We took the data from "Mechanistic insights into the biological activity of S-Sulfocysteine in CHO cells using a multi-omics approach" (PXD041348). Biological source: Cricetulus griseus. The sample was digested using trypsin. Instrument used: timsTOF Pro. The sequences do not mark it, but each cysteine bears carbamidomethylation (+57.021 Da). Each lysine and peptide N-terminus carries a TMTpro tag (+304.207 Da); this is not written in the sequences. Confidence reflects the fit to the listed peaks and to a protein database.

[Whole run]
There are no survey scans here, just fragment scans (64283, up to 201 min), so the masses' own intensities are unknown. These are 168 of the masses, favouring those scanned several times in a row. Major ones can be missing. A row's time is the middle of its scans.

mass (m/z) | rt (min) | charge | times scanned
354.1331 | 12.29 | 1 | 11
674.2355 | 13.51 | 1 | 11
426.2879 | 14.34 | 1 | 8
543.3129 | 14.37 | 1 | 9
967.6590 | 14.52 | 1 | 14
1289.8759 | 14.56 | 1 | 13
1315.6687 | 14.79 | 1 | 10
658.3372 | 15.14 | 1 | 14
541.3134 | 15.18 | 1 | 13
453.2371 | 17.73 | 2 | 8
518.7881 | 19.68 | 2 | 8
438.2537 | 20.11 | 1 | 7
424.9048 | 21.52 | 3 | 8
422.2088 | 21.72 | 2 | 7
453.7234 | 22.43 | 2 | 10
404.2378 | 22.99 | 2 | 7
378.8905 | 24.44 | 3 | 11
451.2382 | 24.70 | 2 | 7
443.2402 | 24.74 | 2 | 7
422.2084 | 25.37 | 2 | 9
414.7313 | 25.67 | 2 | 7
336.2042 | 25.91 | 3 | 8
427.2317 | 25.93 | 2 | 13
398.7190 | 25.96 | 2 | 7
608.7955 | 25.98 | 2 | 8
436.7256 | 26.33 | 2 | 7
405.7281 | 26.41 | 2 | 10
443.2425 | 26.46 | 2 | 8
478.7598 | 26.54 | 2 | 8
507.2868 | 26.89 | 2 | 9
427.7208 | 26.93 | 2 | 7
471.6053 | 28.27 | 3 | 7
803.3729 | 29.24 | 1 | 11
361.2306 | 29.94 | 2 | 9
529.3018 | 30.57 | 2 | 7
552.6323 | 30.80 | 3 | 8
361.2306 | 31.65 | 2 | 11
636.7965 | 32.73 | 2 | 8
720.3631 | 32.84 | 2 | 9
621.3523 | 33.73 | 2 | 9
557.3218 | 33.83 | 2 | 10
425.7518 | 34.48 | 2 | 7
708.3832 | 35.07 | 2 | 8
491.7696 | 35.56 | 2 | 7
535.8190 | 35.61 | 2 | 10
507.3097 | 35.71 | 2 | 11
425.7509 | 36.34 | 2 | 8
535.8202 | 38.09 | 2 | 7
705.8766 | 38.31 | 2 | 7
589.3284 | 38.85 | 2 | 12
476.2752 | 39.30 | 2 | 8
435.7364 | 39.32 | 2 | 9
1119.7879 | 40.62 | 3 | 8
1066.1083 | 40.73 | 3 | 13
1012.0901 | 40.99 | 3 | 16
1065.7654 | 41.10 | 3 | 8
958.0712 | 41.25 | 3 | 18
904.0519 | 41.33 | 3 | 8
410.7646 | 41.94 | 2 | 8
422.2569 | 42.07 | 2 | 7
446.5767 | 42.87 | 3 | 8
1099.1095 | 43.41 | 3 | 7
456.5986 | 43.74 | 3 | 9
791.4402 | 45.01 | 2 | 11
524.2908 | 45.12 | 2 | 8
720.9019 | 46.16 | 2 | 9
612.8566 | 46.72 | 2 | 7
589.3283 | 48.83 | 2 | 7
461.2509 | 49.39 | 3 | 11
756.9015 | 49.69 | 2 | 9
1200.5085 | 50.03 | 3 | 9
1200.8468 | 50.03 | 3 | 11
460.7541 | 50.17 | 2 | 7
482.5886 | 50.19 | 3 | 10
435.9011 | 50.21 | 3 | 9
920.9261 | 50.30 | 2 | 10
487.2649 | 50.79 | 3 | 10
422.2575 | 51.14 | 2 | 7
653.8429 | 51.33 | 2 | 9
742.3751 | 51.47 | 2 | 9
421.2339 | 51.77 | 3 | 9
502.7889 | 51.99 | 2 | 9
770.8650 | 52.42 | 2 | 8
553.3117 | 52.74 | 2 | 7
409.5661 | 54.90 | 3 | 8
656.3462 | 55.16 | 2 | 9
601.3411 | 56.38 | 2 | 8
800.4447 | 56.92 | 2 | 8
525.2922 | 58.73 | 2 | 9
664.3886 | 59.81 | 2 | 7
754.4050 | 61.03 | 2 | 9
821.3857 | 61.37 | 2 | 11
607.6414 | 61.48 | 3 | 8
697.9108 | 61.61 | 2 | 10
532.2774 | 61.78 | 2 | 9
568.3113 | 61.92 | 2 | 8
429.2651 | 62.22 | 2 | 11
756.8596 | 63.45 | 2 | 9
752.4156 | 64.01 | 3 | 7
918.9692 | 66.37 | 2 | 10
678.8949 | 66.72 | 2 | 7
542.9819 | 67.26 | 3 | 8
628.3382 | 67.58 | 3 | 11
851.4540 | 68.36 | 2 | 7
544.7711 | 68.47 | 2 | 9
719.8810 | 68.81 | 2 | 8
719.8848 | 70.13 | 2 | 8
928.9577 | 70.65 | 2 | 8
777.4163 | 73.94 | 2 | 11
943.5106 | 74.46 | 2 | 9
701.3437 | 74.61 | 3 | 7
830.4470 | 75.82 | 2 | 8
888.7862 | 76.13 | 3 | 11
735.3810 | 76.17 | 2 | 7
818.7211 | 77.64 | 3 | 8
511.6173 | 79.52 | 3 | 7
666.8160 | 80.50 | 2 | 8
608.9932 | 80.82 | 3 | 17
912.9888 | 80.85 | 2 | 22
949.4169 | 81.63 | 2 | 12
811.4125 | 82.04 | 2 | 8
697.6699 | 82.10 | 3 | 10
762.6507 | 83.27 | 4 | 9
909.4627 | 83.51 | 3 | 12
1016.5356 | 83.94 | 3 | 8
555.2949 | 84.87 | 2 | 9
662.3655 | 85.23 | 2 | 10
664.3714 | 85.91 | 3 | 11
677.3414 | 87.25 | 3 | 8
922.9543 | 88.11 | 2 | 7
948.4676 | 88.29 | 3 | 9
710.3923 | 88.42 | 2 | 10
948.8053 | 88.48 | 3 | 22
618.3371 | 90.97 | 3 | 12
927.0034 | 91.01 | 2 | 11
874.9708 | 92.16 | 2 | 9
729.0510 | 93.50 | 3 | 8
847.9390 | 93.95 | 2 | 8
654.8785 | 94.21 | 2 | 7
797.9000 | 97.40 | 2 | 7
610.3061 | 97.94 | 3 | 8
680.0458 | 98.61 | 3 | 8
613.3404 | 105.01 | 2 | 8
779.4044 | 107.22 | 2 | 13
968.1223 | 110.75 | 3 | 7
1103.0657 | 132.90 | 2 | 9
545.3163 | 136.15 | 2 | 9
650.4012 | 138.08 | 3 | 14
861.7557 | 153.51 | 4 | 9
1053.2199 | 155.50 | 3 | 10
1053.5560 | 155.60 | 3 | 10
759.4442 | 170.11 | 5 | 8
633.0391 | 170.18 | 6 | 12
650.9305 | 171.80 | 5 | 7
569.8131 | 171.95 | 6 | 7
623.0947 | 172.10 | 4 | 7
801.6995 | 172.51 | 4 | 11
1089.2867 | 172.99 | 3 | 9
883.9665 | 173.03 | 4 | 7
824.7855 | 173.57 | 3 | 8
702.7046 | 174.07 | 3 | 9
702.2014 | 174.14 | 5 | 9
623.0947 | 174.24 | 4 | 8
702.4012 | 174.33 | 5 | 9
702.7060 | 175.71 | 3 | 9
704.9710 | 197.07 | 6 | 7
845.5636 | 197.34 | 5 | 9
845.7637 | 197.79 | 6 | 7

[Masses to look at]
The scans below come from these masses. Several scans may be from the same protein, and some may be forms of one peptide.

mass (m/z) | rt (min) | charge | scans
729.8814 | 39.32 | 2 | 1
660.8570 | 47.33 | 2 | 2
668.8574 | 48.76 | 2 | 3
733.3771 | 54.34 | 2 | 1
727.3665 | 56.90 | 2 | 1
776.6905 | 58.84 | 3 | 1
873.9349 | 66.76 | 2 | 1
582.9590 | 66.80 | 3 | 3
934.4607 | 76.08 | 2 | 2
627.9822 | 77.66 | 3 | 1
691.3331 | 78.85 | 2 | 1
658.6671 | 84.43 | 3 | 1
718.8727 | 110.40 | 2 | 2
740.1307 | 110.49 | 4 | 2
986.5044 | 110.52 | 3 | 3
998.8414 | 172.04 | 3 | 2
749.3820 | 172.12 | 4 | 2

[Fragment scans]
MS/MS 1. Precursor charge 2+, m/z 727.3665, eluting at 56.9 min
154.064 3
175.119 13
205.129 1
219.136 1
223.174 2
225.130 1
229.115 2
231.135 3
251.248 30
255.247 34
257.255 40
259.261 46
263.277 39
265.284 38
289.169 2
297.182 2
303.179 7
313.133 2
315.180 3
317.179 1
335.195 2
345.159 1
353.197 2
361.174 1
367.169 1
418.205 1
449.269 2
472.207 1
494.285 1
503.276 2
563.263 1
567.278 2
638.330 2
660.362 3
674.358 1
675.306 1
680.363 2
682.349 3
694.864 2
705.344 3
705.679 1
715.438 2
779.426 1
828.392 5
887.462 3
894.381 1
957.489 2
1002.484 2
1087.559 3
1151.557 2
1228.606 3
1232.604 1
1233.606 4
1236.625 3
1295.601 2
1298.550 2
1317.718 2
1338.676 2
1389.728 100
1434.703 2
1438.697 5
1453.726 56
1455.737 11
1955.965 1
Fragment ions: 175.119 is y(1) +R, 303.179 is y(2) +Q, 418.205 is y(3) +D, 675.306 is y(5) +QE, 887.462 is y(7) +LV, 1002.484 is y(8) +D, 567.278 is b(2) +M(+15.99)D, 680.363 is b(3) +L, 779.426 is b(4) +V, 1151.557 is b(7) +QED, 503.276 is b(2)-CH4SO, 1087.559 is b(7)-CH4SO, 1453.726 is precursor
Leading candidate: M(+15.99)DLVQEDQR (high)

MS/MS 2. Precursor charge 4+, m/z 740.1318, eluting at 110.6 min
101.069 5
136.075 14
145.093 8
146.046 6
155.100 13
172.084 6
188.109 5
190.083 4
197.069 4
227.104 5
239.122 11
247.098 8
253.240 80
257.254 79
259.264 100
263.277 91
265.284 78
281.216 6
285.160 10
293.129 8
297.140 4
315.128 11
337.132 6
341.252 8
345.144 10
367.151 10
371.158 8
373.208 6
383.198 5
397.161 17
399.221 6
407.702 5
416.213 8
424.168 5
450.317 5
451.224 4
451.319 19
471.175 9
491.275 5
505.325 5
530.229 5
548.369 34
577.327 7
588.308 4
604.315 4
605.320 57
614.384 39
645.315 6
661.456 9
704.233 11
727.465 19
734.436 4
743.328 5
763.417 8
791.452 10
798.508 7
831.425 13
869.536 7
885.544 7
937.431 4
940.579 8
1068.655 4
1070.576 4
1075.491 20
Fragment ions: 451.319 is y(1) +K, 614.384 is y(2) +Y, 727.465 is y(3) +L, 798.508 is y(4) +A, 869.536 is y(5) +A, 940.579 is y(6) +A, 1068.655 is y(7) +Q, 491.275 is b(2) +EG, 605.320 is b(3) +N, 831.425 is b(5) +PE, 1075.491 is b(7) +ED, 577.327 is a(3), 315.128 is internal-ADQ, 471.175 is internal-PEED, 136.075 is imm(Y)
Leading candidate: EGNPEEDLTADQTNAQAAALYK (very high)

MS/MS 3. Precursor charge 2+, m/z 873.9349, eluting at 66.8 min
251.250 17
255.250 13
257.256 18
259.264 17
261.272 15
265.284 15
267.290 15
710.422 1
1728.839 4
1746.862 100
Fragment ions: 710.422 is y(3) +CVK, 1746.862 is precursor
Leading candidate: DDVCQDCVK (low)

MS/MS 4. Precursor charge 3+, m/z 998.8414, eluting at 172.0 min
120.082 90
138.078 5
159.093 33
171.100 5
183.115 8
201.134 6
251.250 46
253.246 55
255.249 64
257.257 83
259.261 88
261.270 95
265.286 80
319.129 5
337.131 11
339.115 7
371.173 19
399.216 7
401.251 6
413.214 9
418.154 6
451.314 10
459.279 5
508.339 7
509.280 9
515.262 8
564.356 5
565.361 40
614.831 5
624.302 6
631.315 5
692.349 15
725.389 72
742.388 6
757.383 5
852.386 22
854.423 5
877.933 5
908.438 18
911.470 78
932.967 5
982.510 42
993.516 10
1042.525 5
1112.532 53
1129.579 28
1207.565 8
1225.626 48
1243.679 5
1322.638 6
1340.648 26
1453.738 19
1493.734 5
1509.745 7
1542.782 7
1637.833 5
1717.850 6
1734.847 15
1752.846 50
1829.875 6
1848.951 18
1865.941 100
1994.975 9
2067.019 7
Fragment ions: 451.314 is y(1) +K, 508.339 is y(2) +G, 565.361 is y(3) +G, 725.389 is y(4) +C, 911.470 is y(5) +W, 982.510 is y(6) +A, 1129.579 is y(7) +F, 692.349 is b(4), 852.386 is b(5) +C, 1112.532 is b(7) +FI, 1225.626 is b(8) +L, 1340.648 is b(9) +D, 1453.738 is b(10) +L, 1752.846 is b(13) +GQN, 1865.941 is b(14) +I, 1637.833 is y(12)-NH3, 1322.638 is b(9)-H2O, 1493.734 is b(11)-NH3, 1734.847 is b(13)-H2O, 1994.975 is b(15)-H2O, 2067.019 is b(16)-NH3, 413.214 is internal-LGQN, 418.154 is internal-AWC, 120.082 is imm(F), 159.093 is imm(W)
Leading candidate: NTGDCFILDLGQNIFAWCGGK (very high)

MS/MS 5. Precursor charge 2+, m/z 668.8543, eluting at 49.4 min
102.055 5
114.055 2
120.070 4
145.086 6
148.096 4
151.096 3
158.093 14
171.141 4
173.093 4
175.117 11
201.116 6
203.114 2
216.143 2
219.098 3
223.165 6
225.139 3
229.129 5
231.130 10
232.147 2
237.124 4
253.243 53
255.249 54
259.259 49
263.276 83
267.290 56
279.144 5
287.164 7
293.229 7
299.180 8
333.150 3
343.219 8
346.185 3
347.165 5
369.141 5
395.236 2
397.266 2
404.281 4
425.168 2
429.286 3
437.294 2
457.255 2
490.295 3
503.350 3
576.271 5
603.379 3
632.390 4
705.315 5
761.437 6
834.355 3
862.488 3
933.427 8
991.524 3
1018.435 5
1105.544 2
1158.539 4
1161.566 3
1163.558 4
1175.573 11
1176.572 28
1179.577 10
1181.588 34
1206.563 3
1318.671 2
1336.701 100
Fragment ions: 175.117 is y(1) +R, 346.185 is y(3) +NG, 576.271 is y(5) +TE, 705.315 is y(6) +E, 834.355 is y(7) +E, 933.427 is y(8) +V, 404.281 is b(1) +V, 503.350 is b(2) +V, 632.390 is b(3) +E, 761.437 is b(4) +E, 862.488 is b(5) +T, 991.524 is b(6) +E, 158.093 is y(1)-NH3, 1336.701 is precursor, 102.055 is imm(E)
Leading candidate: VVEETENGR (high)

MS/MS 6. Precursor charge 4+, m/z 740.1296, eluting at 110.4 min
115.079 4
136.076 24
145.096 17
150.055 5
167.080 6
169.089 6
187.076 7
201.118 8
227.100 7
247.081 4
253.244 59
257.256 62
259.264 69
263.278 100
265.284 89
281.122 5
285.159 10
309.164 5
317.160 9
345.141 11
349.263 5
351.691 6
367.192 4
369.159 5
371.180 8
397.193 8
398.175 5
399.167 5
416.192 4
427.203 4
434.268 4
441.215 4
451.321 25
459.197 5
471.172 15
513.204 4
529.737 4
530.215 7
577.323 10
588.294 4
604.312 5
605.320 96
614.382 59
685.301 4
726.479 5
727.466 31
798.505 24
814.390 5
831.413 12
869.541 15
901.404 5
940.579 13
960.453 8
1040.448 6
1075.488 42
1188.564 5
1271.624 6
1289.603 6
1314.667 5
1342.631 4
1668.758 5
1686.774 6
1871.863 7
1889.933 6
The same precursor as scan 2 and at about the same time. Recurring here: scan 2's b(5), b(7), y(1), y(2), y(3), y(4), y(5) and y(6).
Fragment ions: 451.321 is y(1) +K, 614.382 is y(2) +Y, 727.466 is y(3) +L, 798.505 is y(4) +A, 869.541 is y(5) +A, 940.579 is y(6) +A, 605.320 is b(3) +EGN, 831.413 is b(5) +PE, 960.453 is b(6) +E, 1075.488 is b(7) +D, 1188.564 is b(8) +L, 1289.603 is b(9) +T, 588.294 is b(3)-NH3, 814.390 is b(5)-NH3, 1271.624 is b(9)-H2O, 1342.631 is b(10)-H2O, 1686.774 is b(13)-H2O, 1871.863 is b(15)-H2O, 577.323 is a(3), 345.141 is internal-DQT, 471.172 is internal-PEED, 685.301 is internal-PEEDLT, 136.076 is imm(Y)
Leading candidate: EGNPEEDLTADQTNAQAAALYK (very high)

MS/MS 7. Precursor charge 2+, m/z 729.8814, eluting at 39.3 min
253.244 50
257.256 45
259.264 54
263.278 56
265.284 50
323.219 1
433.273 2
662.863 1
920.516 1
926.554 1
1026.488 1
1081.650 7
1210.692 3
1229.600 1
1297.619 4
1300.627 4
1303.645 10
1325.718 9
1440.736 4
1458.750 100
Fragment ions: 1026.488 is y(6), 433.273 is b(1) +Q, 1081.650 is b(4) +KTD, 1210.692 is b(5) +E, 1325.718 is b(6) +D, 1458.750 is precursor
Leading candidate: QKTDEDD (high)

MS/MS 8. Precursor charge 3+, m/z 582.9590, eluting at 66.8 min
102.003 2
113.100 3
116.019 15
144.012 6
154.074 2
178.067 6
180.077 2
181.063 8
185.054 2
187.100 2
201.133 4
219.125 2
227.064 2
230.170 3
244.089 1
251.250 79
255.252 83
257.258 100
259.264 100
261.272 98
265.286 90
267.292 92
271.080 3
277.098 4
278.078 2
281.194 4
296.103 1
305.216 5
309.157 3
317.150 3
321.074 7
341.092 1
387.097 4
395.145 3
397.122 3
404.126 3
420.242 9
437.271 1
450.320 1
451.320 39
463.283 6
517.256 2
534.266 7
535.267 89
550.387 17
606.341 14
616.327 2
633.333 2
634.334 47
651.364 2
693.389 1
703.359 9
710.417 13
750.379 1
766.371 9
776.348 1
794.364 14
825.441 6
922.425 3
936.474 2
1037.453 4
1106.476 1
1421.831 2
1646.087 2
Fragment ions: 451.320 is y(1) +K, 550.387 is y(2) +V, 710.417 is y(3) +C, 825.441 is y(4) +D, 420.242 is b(1) +D, 535.267 is b(2) +D, 634.334 is b(3) +V, 794.364 is b(4) +C, 922.425 is b(5) +Q, 1037.453 is b(6) +D, 693.389 is y(3)-NH3, 936.474 is y(5)-NH3, 517.256 is b(2)-H2O, 616.327 is b(3)-H2O, 776.348 is b(4)-H2O, 606.341 is a(3), 766.371 is a(4), 305.216 is whole tag
Leading candidate: DDVCQDCVK (very high)

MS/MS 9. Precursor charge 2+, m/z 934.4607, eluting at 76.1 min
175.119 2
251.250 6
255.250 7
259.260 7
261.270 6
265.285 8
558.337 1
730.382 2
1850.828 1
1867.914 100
Fragment ions: 175.119 is y(1) +R, 558.337 is y(5), 730.382 is y(7) +GD, 1867.914 is precursor
Leading candidate: SLAEACSDGDVNAVR (low)

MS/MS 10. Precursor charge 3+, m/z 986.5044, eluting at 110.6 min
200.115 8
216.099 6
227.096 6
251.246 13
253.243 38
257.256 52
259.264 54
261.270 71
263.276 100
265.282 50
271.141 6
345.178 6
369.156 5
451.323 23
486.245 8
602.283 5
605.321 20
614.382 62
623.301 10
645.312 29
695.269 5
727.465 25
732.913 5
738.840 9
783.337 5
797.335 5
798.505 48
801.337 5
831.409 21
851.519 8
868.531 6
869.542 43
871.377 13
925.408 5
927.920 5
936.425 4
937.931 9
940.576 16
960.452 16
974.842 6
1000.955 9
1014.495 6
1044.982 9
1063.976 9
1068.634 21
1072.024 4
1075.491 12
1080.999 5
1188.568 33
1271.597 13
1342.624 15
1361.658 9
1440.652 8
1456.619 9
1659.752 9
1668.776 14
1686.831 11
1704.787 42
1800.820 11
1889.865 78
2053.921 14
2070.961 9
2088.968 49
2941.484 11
Same neutral mass as scan 6, at another charge and at about the same time. The peaks in common include scan 6's b(7), b(8), y(1), y(2), y(3), y(4), y(5) and y(6).
Fragment ions: 451.323 is y(1) +K, 614.382 is y(2) +Y, 727.465 is y(3) +L, 798.505 is y(4) +A, 869.542 is y(5) +A, 940.576 is y(6) +A, 1068.634 is y(7) +Q, 605.321 is b(3) +EGN, 831.409 is b(5) +PE, 960.452 is b(6) +E, 1075.491 is b(7) +D, 1188.568 is b(8) +L, 1704.787 is b(13), 1889.865 is b(15) +NA, 2088.968 is b(17) +QA, 732.913 is y(11)-H2O++, 1271.597 is b(9)-H2O, 1800.820 is b(14)-H2O, 2070.961 is b(17)-H2O, 216.099 is internal-TN, 271.141 is internal-AQA
Leading candidate: EGNPEEDLTADQTNAQAAALYK (very high)

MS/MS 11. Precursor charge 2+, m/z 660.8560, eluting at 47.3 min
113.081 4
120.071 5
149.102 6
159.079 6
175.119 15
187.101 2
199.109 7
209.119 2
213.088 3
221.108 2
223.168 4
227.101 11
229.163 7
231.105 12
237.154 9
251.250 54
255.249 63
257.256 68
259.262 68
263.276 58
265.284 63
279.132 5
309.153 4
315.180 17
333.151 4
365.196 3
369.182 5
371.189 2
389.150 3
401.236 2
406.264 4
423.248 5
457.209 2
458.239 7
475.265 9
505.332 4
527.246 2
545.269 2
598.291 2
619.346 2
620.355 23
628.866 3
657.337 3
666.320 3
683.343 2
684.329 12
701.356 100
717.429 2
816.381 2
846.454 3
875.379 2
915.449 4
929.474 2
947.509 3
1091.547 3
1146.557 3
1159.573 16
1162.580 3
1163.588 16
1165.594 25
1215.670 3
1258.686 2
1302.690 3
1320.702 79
Fragment ions: 175.119 is y(1) +R, 475.265 is y(4) +TQA, 701.356 is y(6) +PE, 816.381 is y(7) +D, 915.449 is y(8) +V, 458.239 is y(8)++, 406.264 is b(1) +T, 505.332 is b(2) +V, 620.355 is b(3) +D, 846.454 is b(5) +PE, 947.509 is b(6) +T, 683.343 is y(6)-H2O, 684.329 is y(6)-NH3, 929.474 is b(6)-H2O, 1320.702 is precursor, 527.246 is internal-PETQA
Leading candidate: TVDPETQAR (very high)

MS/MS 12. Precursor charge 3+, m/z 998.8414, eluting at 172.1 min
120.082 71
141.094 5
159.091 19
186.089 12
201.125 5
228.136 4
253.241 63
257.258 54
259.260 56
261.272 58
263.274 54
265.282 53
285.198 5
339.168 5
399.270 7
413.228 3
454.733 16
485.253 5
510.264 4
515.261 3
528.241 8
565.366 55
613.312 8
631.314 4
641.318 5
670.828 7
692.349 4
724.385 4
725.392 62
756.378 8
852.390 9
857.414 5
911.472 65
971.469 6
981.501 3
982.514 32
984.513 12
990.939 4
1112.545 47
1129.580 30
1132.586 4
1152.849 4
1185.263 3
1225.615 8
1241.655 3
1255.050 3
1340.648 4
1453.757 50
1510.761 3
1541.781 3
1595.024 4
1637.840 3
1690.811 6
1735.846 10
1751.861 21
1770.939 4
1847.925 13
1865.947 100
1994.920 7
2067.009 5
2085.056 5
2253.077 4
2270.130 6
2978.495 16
Same precursor as scan 4 and at about the same time. The peaks in common include that scan's b(9), b(10), b(14), y(3), y(4), y(5), y(6) and y(7).
Fragment ions: 565.366 is y(3) +GGK, 725.392 is y(4) +C, 911.472 is y(5) +W, 982.514 is y(6) +A, 1129.580 is y(7) +F, 1541.781 is y(11), 692.349 is b(4), 852.390 is b(5) +C, 1112.545 is b(7) +FI, 1225.615 is b(8) +L, 1340.648 is b(9) +D, 1453.757 is b(10) +L, 1510.761 is b(11) +G, 1865.947 is b(14) +QNI, 2270.130 is b(17) +FAW, 613.312 is y(8)-NH3++, 1637.840 is y(12)-NH3, 1751.861 is y(13)-H2O, 1735.846 is b(13)-NH3, 1847.925 is b(14)-H2O, 2067.009 is b(16)-NH3, 2253.077 is b(17)-NH3, 186.089 is internal-GQ, 228.136 is internal-NI, 120.082 is imm(F), 159.091 is imm(W)
Leading candidate: NTGDCFILDLGQNIFAWCGGK (very high)

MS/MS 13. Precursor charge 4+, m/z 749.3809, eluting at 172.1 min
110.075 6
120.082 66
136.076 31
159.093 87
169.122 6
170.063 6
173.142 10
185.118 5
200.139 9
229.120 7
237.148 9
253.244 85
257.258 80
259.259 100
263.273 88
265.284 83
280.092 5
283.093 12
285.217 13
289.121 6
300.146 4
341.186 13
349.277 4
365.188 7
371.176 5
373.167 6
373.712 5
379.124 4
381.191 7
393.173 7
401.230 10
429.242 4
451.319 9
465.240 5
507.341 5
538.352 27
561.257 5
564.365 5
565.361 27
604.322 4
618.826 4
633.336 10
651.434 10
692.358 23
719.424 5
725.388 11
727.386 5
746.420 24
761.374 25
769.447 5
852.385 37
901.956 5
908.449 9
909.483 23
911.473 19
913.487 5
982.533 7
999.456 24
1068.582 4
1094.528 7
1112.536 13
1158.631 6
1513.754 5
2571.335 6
Same neutral mass as scan 4, in a different charge state and at about the same time. The peaks in common include that scan's b(4), b(5), b(7), y(1), y(3), y(4) and y(5).
Fragment ions: 451.319 is y(1) +K, 565.361 is y(3) +GG, 725.388 is y(4) +C, 911.473 is y(5) +W, 692.358 is b(4), 852.385 is b(5) +C, 999.456 is b(6) +F, 1112.536 is b(7) +I, 1094.528 is b(7)-H2O, 120.082 is imm(F), 159.093 is imm(W)
Leading candidate: NTGDCFILDLGQNIFAWCGGK (high)

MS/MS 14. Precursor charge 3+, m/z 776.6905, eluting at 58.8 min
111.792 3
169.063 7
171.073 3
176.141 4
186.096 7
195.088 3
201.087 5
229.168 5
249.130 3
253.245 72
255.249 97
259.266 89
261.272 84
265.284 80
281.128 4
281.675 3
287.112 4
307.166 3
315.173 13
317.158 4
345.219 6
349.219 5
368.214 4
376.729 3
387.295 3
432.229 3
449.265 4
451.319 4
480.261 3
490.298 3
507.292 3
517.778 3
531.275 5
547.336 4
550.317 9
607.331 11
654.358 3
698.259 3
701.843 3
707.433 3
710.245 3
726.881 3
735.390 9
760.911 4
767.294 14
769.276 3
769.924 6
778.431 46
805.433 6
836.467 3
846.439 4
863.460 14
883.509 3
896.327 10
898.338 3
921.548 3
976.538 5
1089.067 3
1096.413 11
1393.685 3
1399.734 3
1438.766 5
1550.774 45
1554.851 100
Fragment ions: 767.294 is y(6), 896.327 is y(7) +E, 1096.413 is y(9) +AE, 449.265 is b(2) +SG, 550.317 is b(3) +T, 607.331 is b(4) +G, 735.390 is b(5) +Q, 863.460 is b(6) +Q, 976.538 is b(7) +L, 846.439 is b(6)-NH3
Leading candidate: SGTGQQLGQAAEESNCCAR (high)

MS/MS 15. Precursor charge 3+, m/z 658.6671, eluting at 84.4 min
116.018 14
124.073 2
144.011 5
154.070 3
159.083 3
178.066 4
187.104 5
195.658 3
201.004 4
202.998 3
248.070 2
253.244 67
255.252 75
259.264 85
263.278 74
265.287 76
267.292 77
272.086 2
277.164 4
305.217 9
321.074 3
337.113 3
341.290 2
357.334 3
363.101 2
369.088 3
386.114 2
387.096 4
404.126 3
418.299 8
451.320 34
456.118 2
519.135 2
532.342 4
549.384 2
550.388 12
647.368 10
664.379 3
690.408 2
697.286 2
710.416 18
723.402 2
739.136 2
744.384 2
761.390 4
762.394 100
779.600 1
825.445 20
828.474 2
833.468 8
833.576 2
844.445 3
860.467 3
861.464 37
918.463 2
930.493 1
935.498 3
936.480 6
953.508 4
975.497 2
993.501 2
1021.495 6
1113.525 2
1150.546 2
Compared with scan 8, the neutral mass is about 227.12 Da heavier. Recurring here: scan 8's y(1), y(2), y(3) and y(4). Moved by the same mass: that scan's b(1) to 647.368 (b(3) here), b(2) to 762.394 (b(4) here), b(3) to 861.464 (b(5) here), b(4) to 1021.495 (b(6) here).
Fragment ions: 451.320 is y(1) +K, 550.388 is y(2) +V, 710.416 is y(3) +C, 825.445 is y(4) +D, 953.508 is y(5) +Q, 1113.525 is y(6) +C, 418.299 is b(1) +I, 532.342 is b(2) +N, 647.368 is b(3) +D, 762.394 is b(4) +D, 861.464 is b(5) +V, 1021.495 is b(6) +C, 935.498 is y(5)-H2O, 936.480 is y(5)-NH3, 744.384 is b(4)-H2O, 844.445 is b(5)-NH3, 833.468 is a(5), 993.501 is a(6), 404.126 is internal-CQD, 305.217 is whole tag
Leading candidate: INDDVCQDCVK (very high)

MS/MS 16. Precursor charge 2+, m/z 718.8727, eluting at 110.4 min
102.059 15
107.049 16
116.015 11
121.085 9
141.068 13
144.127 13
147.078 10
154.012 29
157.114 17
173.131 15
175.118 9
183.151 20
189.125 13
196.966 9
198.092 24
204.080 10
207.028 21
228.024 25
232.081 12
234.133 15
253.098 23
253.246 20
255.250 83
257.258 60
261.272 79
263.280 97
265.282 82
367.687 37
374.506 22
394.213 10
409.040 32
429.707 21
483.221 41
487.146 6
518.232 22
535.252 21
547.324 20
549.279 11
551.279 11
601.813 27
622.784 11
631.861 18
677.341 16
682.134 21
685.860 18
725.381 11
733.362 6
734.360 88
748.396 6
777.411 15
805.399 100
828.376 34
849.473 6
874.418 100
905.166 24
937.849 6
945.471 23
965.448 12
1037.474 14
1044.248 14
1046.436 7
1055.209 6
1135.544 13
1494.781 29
Fragment ions: 189.125 is y(2) +AV, 549.279 is b(2) +DE, 677.341 is b(3) +Q, 734.360 is b(4) +G, 805.399 is b(5) +A, 965.448 is b(6) +C, 1135.544 is b(8) +AV
Leading candidate: DEQGACAVLAV (very high)

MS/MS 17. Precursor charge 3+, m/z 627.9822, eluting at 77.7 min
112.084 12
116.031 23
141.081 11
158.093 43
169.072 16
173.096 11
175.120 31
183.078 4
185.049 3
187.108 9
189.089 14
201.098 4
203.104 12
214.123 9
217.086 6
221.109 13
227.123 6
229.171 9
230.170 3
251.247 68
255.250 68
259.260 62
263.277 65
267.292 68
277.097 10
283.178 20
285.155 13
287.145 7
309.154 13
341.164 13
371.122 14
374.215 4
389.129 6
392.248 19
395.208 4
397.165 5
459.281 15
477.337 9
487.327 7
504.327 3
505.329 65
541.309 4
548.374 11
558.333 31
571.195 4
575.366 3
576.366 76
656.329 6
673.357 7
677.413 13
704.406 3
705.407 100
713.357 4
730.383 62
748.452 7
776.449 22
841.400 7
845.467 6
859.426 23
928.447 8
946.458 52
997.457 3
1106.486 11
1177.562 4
Fragment ions: 175.120 is y(1) +R, 558.333 is y(5), 673.357 is y(6) +D, 730.383 is y(7) +G, 859.426 is y(8) +E, 946.458 is y(9) +S, 1106.486 is y(10) +C, 392.248 is b(1) +S, 505.329 is b(2) +L, 576.366 is b(3) +A, 705.407 is b(4) +E, 776.449 is b(5) +A, 158.093 is y(1)-NH3, 541.309 is y(5)-NH3, 656.329 is y(6)-NH3, 713.357 is y(7)-NH3, 928.447 is y(9)-H2O, 477.337 is a(2), 548.374 is a(3), 677.413 is a(4), 748.452 is a(5), 285.155 is internal-VNA, 389.129 is internal-SEGD
Leading candidate: SLAEACSEGDVNAVR (very high)

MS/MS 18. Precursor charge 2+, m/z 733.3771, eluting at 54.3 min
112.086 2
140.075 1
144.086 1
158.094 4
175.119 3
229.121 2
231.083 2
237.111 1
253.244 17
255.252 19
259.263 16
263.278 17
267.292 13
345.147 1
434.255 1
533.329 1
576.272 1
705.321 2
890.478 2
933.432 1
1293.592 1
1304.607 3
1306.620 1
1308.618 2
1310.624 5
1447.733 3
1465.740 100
Compared with scan 5, the neutral mass is about 129.05 Da heavier. Shared peaks include that scan's y(1), y(5), y(6) and y(8). Moved by the same mass: scan 5's b(1) to 533.329 (b(2) here), b(4) to 890.478 (b(5) here).
Fragment ions: 175.119 is y(1) +R, 576.272 is y(5), 705.321 is y(6) +E, 933.432 is y(8) +VE, 434.255 is b(1) +E, 533.329 is b(2) +V, 890.478 is b(5) +VEE, 158.094 is y(1)-NH3, 1465.740 is precursor, 112.086 is imm(R-NH3)
Leading candidate: EVVEETENGR (high)

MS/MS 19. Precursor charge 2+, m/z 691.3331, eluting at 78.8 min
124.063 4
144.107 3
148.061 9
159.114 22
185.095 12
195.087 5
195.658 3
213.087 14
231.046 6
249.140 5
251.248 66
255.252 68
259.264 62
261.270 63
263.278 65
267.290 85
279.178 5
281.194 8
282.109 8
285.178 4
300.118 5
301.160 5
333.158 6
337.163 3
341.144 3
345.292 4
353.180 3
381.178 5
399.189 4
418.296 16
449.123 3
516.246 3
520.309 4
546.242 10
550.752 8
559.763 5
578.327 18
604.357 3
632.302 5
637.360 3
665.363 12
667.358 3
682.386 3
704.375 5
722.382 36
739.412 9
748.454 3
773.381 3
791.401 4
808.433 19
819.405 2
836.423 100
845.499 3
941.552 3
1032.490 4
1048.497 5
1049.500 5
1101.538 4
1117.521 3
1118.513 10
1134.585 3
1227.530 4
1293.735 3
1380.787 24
Fragment ions: 148.061 is y(1) +E, 546.242 is y(5), 418.296 is b(1) +L, 578.327 is b(2) +C, 665.363 is b(3) +S, 722.382 is b(4) +G, 836.423 is b(5) +N, 1048.497 is b(7) +PD, 704.375 is b(4)-H2O, 819.405 is b(5)-NH3, 1117.521 is b(8)-H2O, 1118.513 is b(8)-NH3, 637.360 is a(3), 808.433 is a(5), 282.109 is internal-PDS-H2O, 300.118 is internal-PDS, 399.189 is internal-PDSV, 1049.500 is b(7) isotope
Leading candidate: LCSGNPDSVE (very high)

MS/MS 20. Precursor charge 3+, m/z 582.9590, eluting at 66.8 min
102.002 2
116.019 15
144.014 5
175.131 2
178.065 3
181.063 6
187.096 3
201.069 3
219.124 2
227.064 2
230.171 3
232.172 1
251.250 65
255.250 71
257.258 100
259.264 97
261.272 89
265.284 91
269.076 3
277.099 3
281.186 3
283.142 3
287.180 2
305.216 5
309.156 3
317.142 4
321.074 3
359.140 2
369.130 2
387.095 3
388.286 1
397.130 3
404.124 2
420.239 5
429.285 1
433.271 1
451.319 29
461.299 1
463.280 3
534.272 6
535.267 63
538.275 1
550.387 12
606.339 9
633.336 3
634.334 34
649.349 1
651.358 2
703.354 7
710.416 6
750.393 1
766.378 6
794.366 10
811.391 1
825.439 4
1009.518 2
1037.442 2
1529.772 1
The same precursor as scan 8 and at about the same time. Shared peaks include that scan's b(2), b(3), b(4), b(6), y(1), y(2), y(3) and y(4).
Fragment ions: 451.319 is y(1) +K, 550.387 is y(2) +V, 710.416 is y(3) +C, 825.439 is y(4) +D, 420.239 is b(1) +D, 535.267 is b(2) +D, 634.334 is b(3) +V, 794.366 is b(4) +C, 1037.442 is b(6) +QD, 606.339 is a(3), 404.124 is internal-CQD
Leading candidate: DDVCQDCVK (very high)

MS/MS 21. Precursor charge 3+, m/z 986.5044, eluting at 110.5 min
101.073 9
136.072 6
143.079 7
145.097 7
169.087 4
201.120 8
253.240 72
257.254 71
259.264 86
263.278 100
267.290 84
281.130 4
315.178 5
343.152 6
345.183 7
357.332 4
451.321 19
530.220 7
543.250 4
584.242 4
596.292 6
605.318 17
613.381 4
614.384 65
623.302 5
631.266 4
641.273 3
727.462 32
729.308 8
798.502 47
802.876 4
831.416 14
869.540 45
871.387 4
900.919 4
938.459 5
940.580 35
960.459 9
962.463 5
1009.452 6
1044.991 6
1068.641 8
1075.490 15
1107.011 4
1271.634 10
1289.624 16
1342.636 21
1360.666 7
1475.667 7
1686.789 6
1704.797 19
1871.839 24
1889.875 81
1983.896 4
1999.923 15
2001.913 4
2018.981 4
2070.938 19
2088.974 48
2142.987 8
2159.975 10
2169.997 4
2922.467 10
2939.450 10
The same precursor as scan 10 and at about the same time. The peaks in common include that scan's b(17), y(1), y(2), y(3), y(4), y(5), y(6) and y(7).
Fragment ions: 451.321 is y(1) +K, 614.384 is y(2) +Y, 727.462 is y(3) +L, 798.502 is y(4) +A, 869.540 is y(5) +A, 940.580 is y(6) +A, 1068.641 is y(7) +Q, 605.318 is b(3) +EGN, 831.416 is b(5) +PE, 960.459 is b(6) +E, 1075.490 is b(7) +D, 1289.624 is b(9) +LT, 1360.666 is b(10) +A, 1475.667 is b(11) +D, 1704.797 is b(13) +QT, 1889.875 is b(15) +NA, 2088.974 is b(17) +QA, 2159.975 is b(18) +A, 1342.636 is b(10)-H2O, 1686.789 is b(13)-H2O, 1871.839 is b(15)-H2O, 1999.923 is b(16)-H2O, 2070.938 is b(17)-H2O, 2142.987 is b(18)-NH3
Leading candidate: EGNPEEDLTADQTNAQAAALYK (very high)

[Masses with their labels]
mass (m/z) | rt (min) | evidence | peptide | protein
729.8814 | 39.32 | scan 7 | QKTDEDD | Ptma
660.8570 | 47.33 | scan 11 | TVDPETQAR | Ankrd17
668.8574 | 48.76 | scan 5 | VVEETENGR | Ptma
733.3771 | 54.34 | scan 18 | EVVEETENGR | Ptma
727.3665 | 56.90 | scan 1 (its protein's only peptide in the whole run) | M(+15.99)DLVQEDQR | Ras-related GTP-binding protein (A0A061HUP3) (rests on one peptide)
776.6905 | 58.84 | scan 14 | SGTGQQLGQAAEESNCCAR | Plscr3
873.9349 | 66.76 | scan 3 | DDVCQDCVK (uncertain) | Psap, if the peptide is right
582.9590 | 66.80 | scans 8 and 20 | DDVCQDCVK | Psap
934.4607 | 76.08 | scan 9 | SLAEACSDGDVNAVR (uncertain) | a variant or close relative of Ankrd17, if the peptide is right
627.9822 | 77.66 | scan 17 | SLAEACSEGDVNAVR | Ankrd17
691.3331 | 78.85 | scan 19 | LCSGNPDSVE | Psap
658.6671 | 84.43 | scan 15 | INDDVCQDCVK | Psap
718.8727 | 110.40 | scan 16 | DEQGACAVLAV | Capg
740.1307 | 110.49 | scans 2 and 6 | EGNPEEDLTADQTNAQAAALYK | Capg
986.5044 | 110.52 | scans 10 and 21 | EGNPEEDLTADQTNAQAAALYK | Capg
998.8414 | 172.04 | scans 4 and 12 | NTGDCFILDLGQNIFAWCGGK | Capg
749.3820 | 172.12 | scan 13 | NTGDCFILDLGQNIFAWCGGK | Capg

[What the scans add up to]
- Scans 2, 4, 6, 10, 12, 13, 16 and 21: 3 peptides of Macrophage-capping protein (Capg, A0A8C2LBR7). These scans cover residues 72-82, 162-182 and 233-254 of its 349 residues.
- Scans 5, 7 and 18: 3 peptides of Prothymosin alpha (Ptma, A0A9J7FBS8). These scans cover residues 220-229 and 302-308 of its 308 residues.
- Scans 8, 15, 19 and 20: 3 peptides of Prosaposin (Psap, A0A9J7J6G5). These scans cover residues 193-203 and 374-383 of its 530 residues. Scan 3 may belong here too.
- Scans 11 and 17: 2 peptides of Ankyrin repeat domain-containing protein 17 (Ankrd17, A0A8C2MEW3). These scans cover residues 163-171 and 234-248 of its 2598 residues. Scan 9 may belong here too.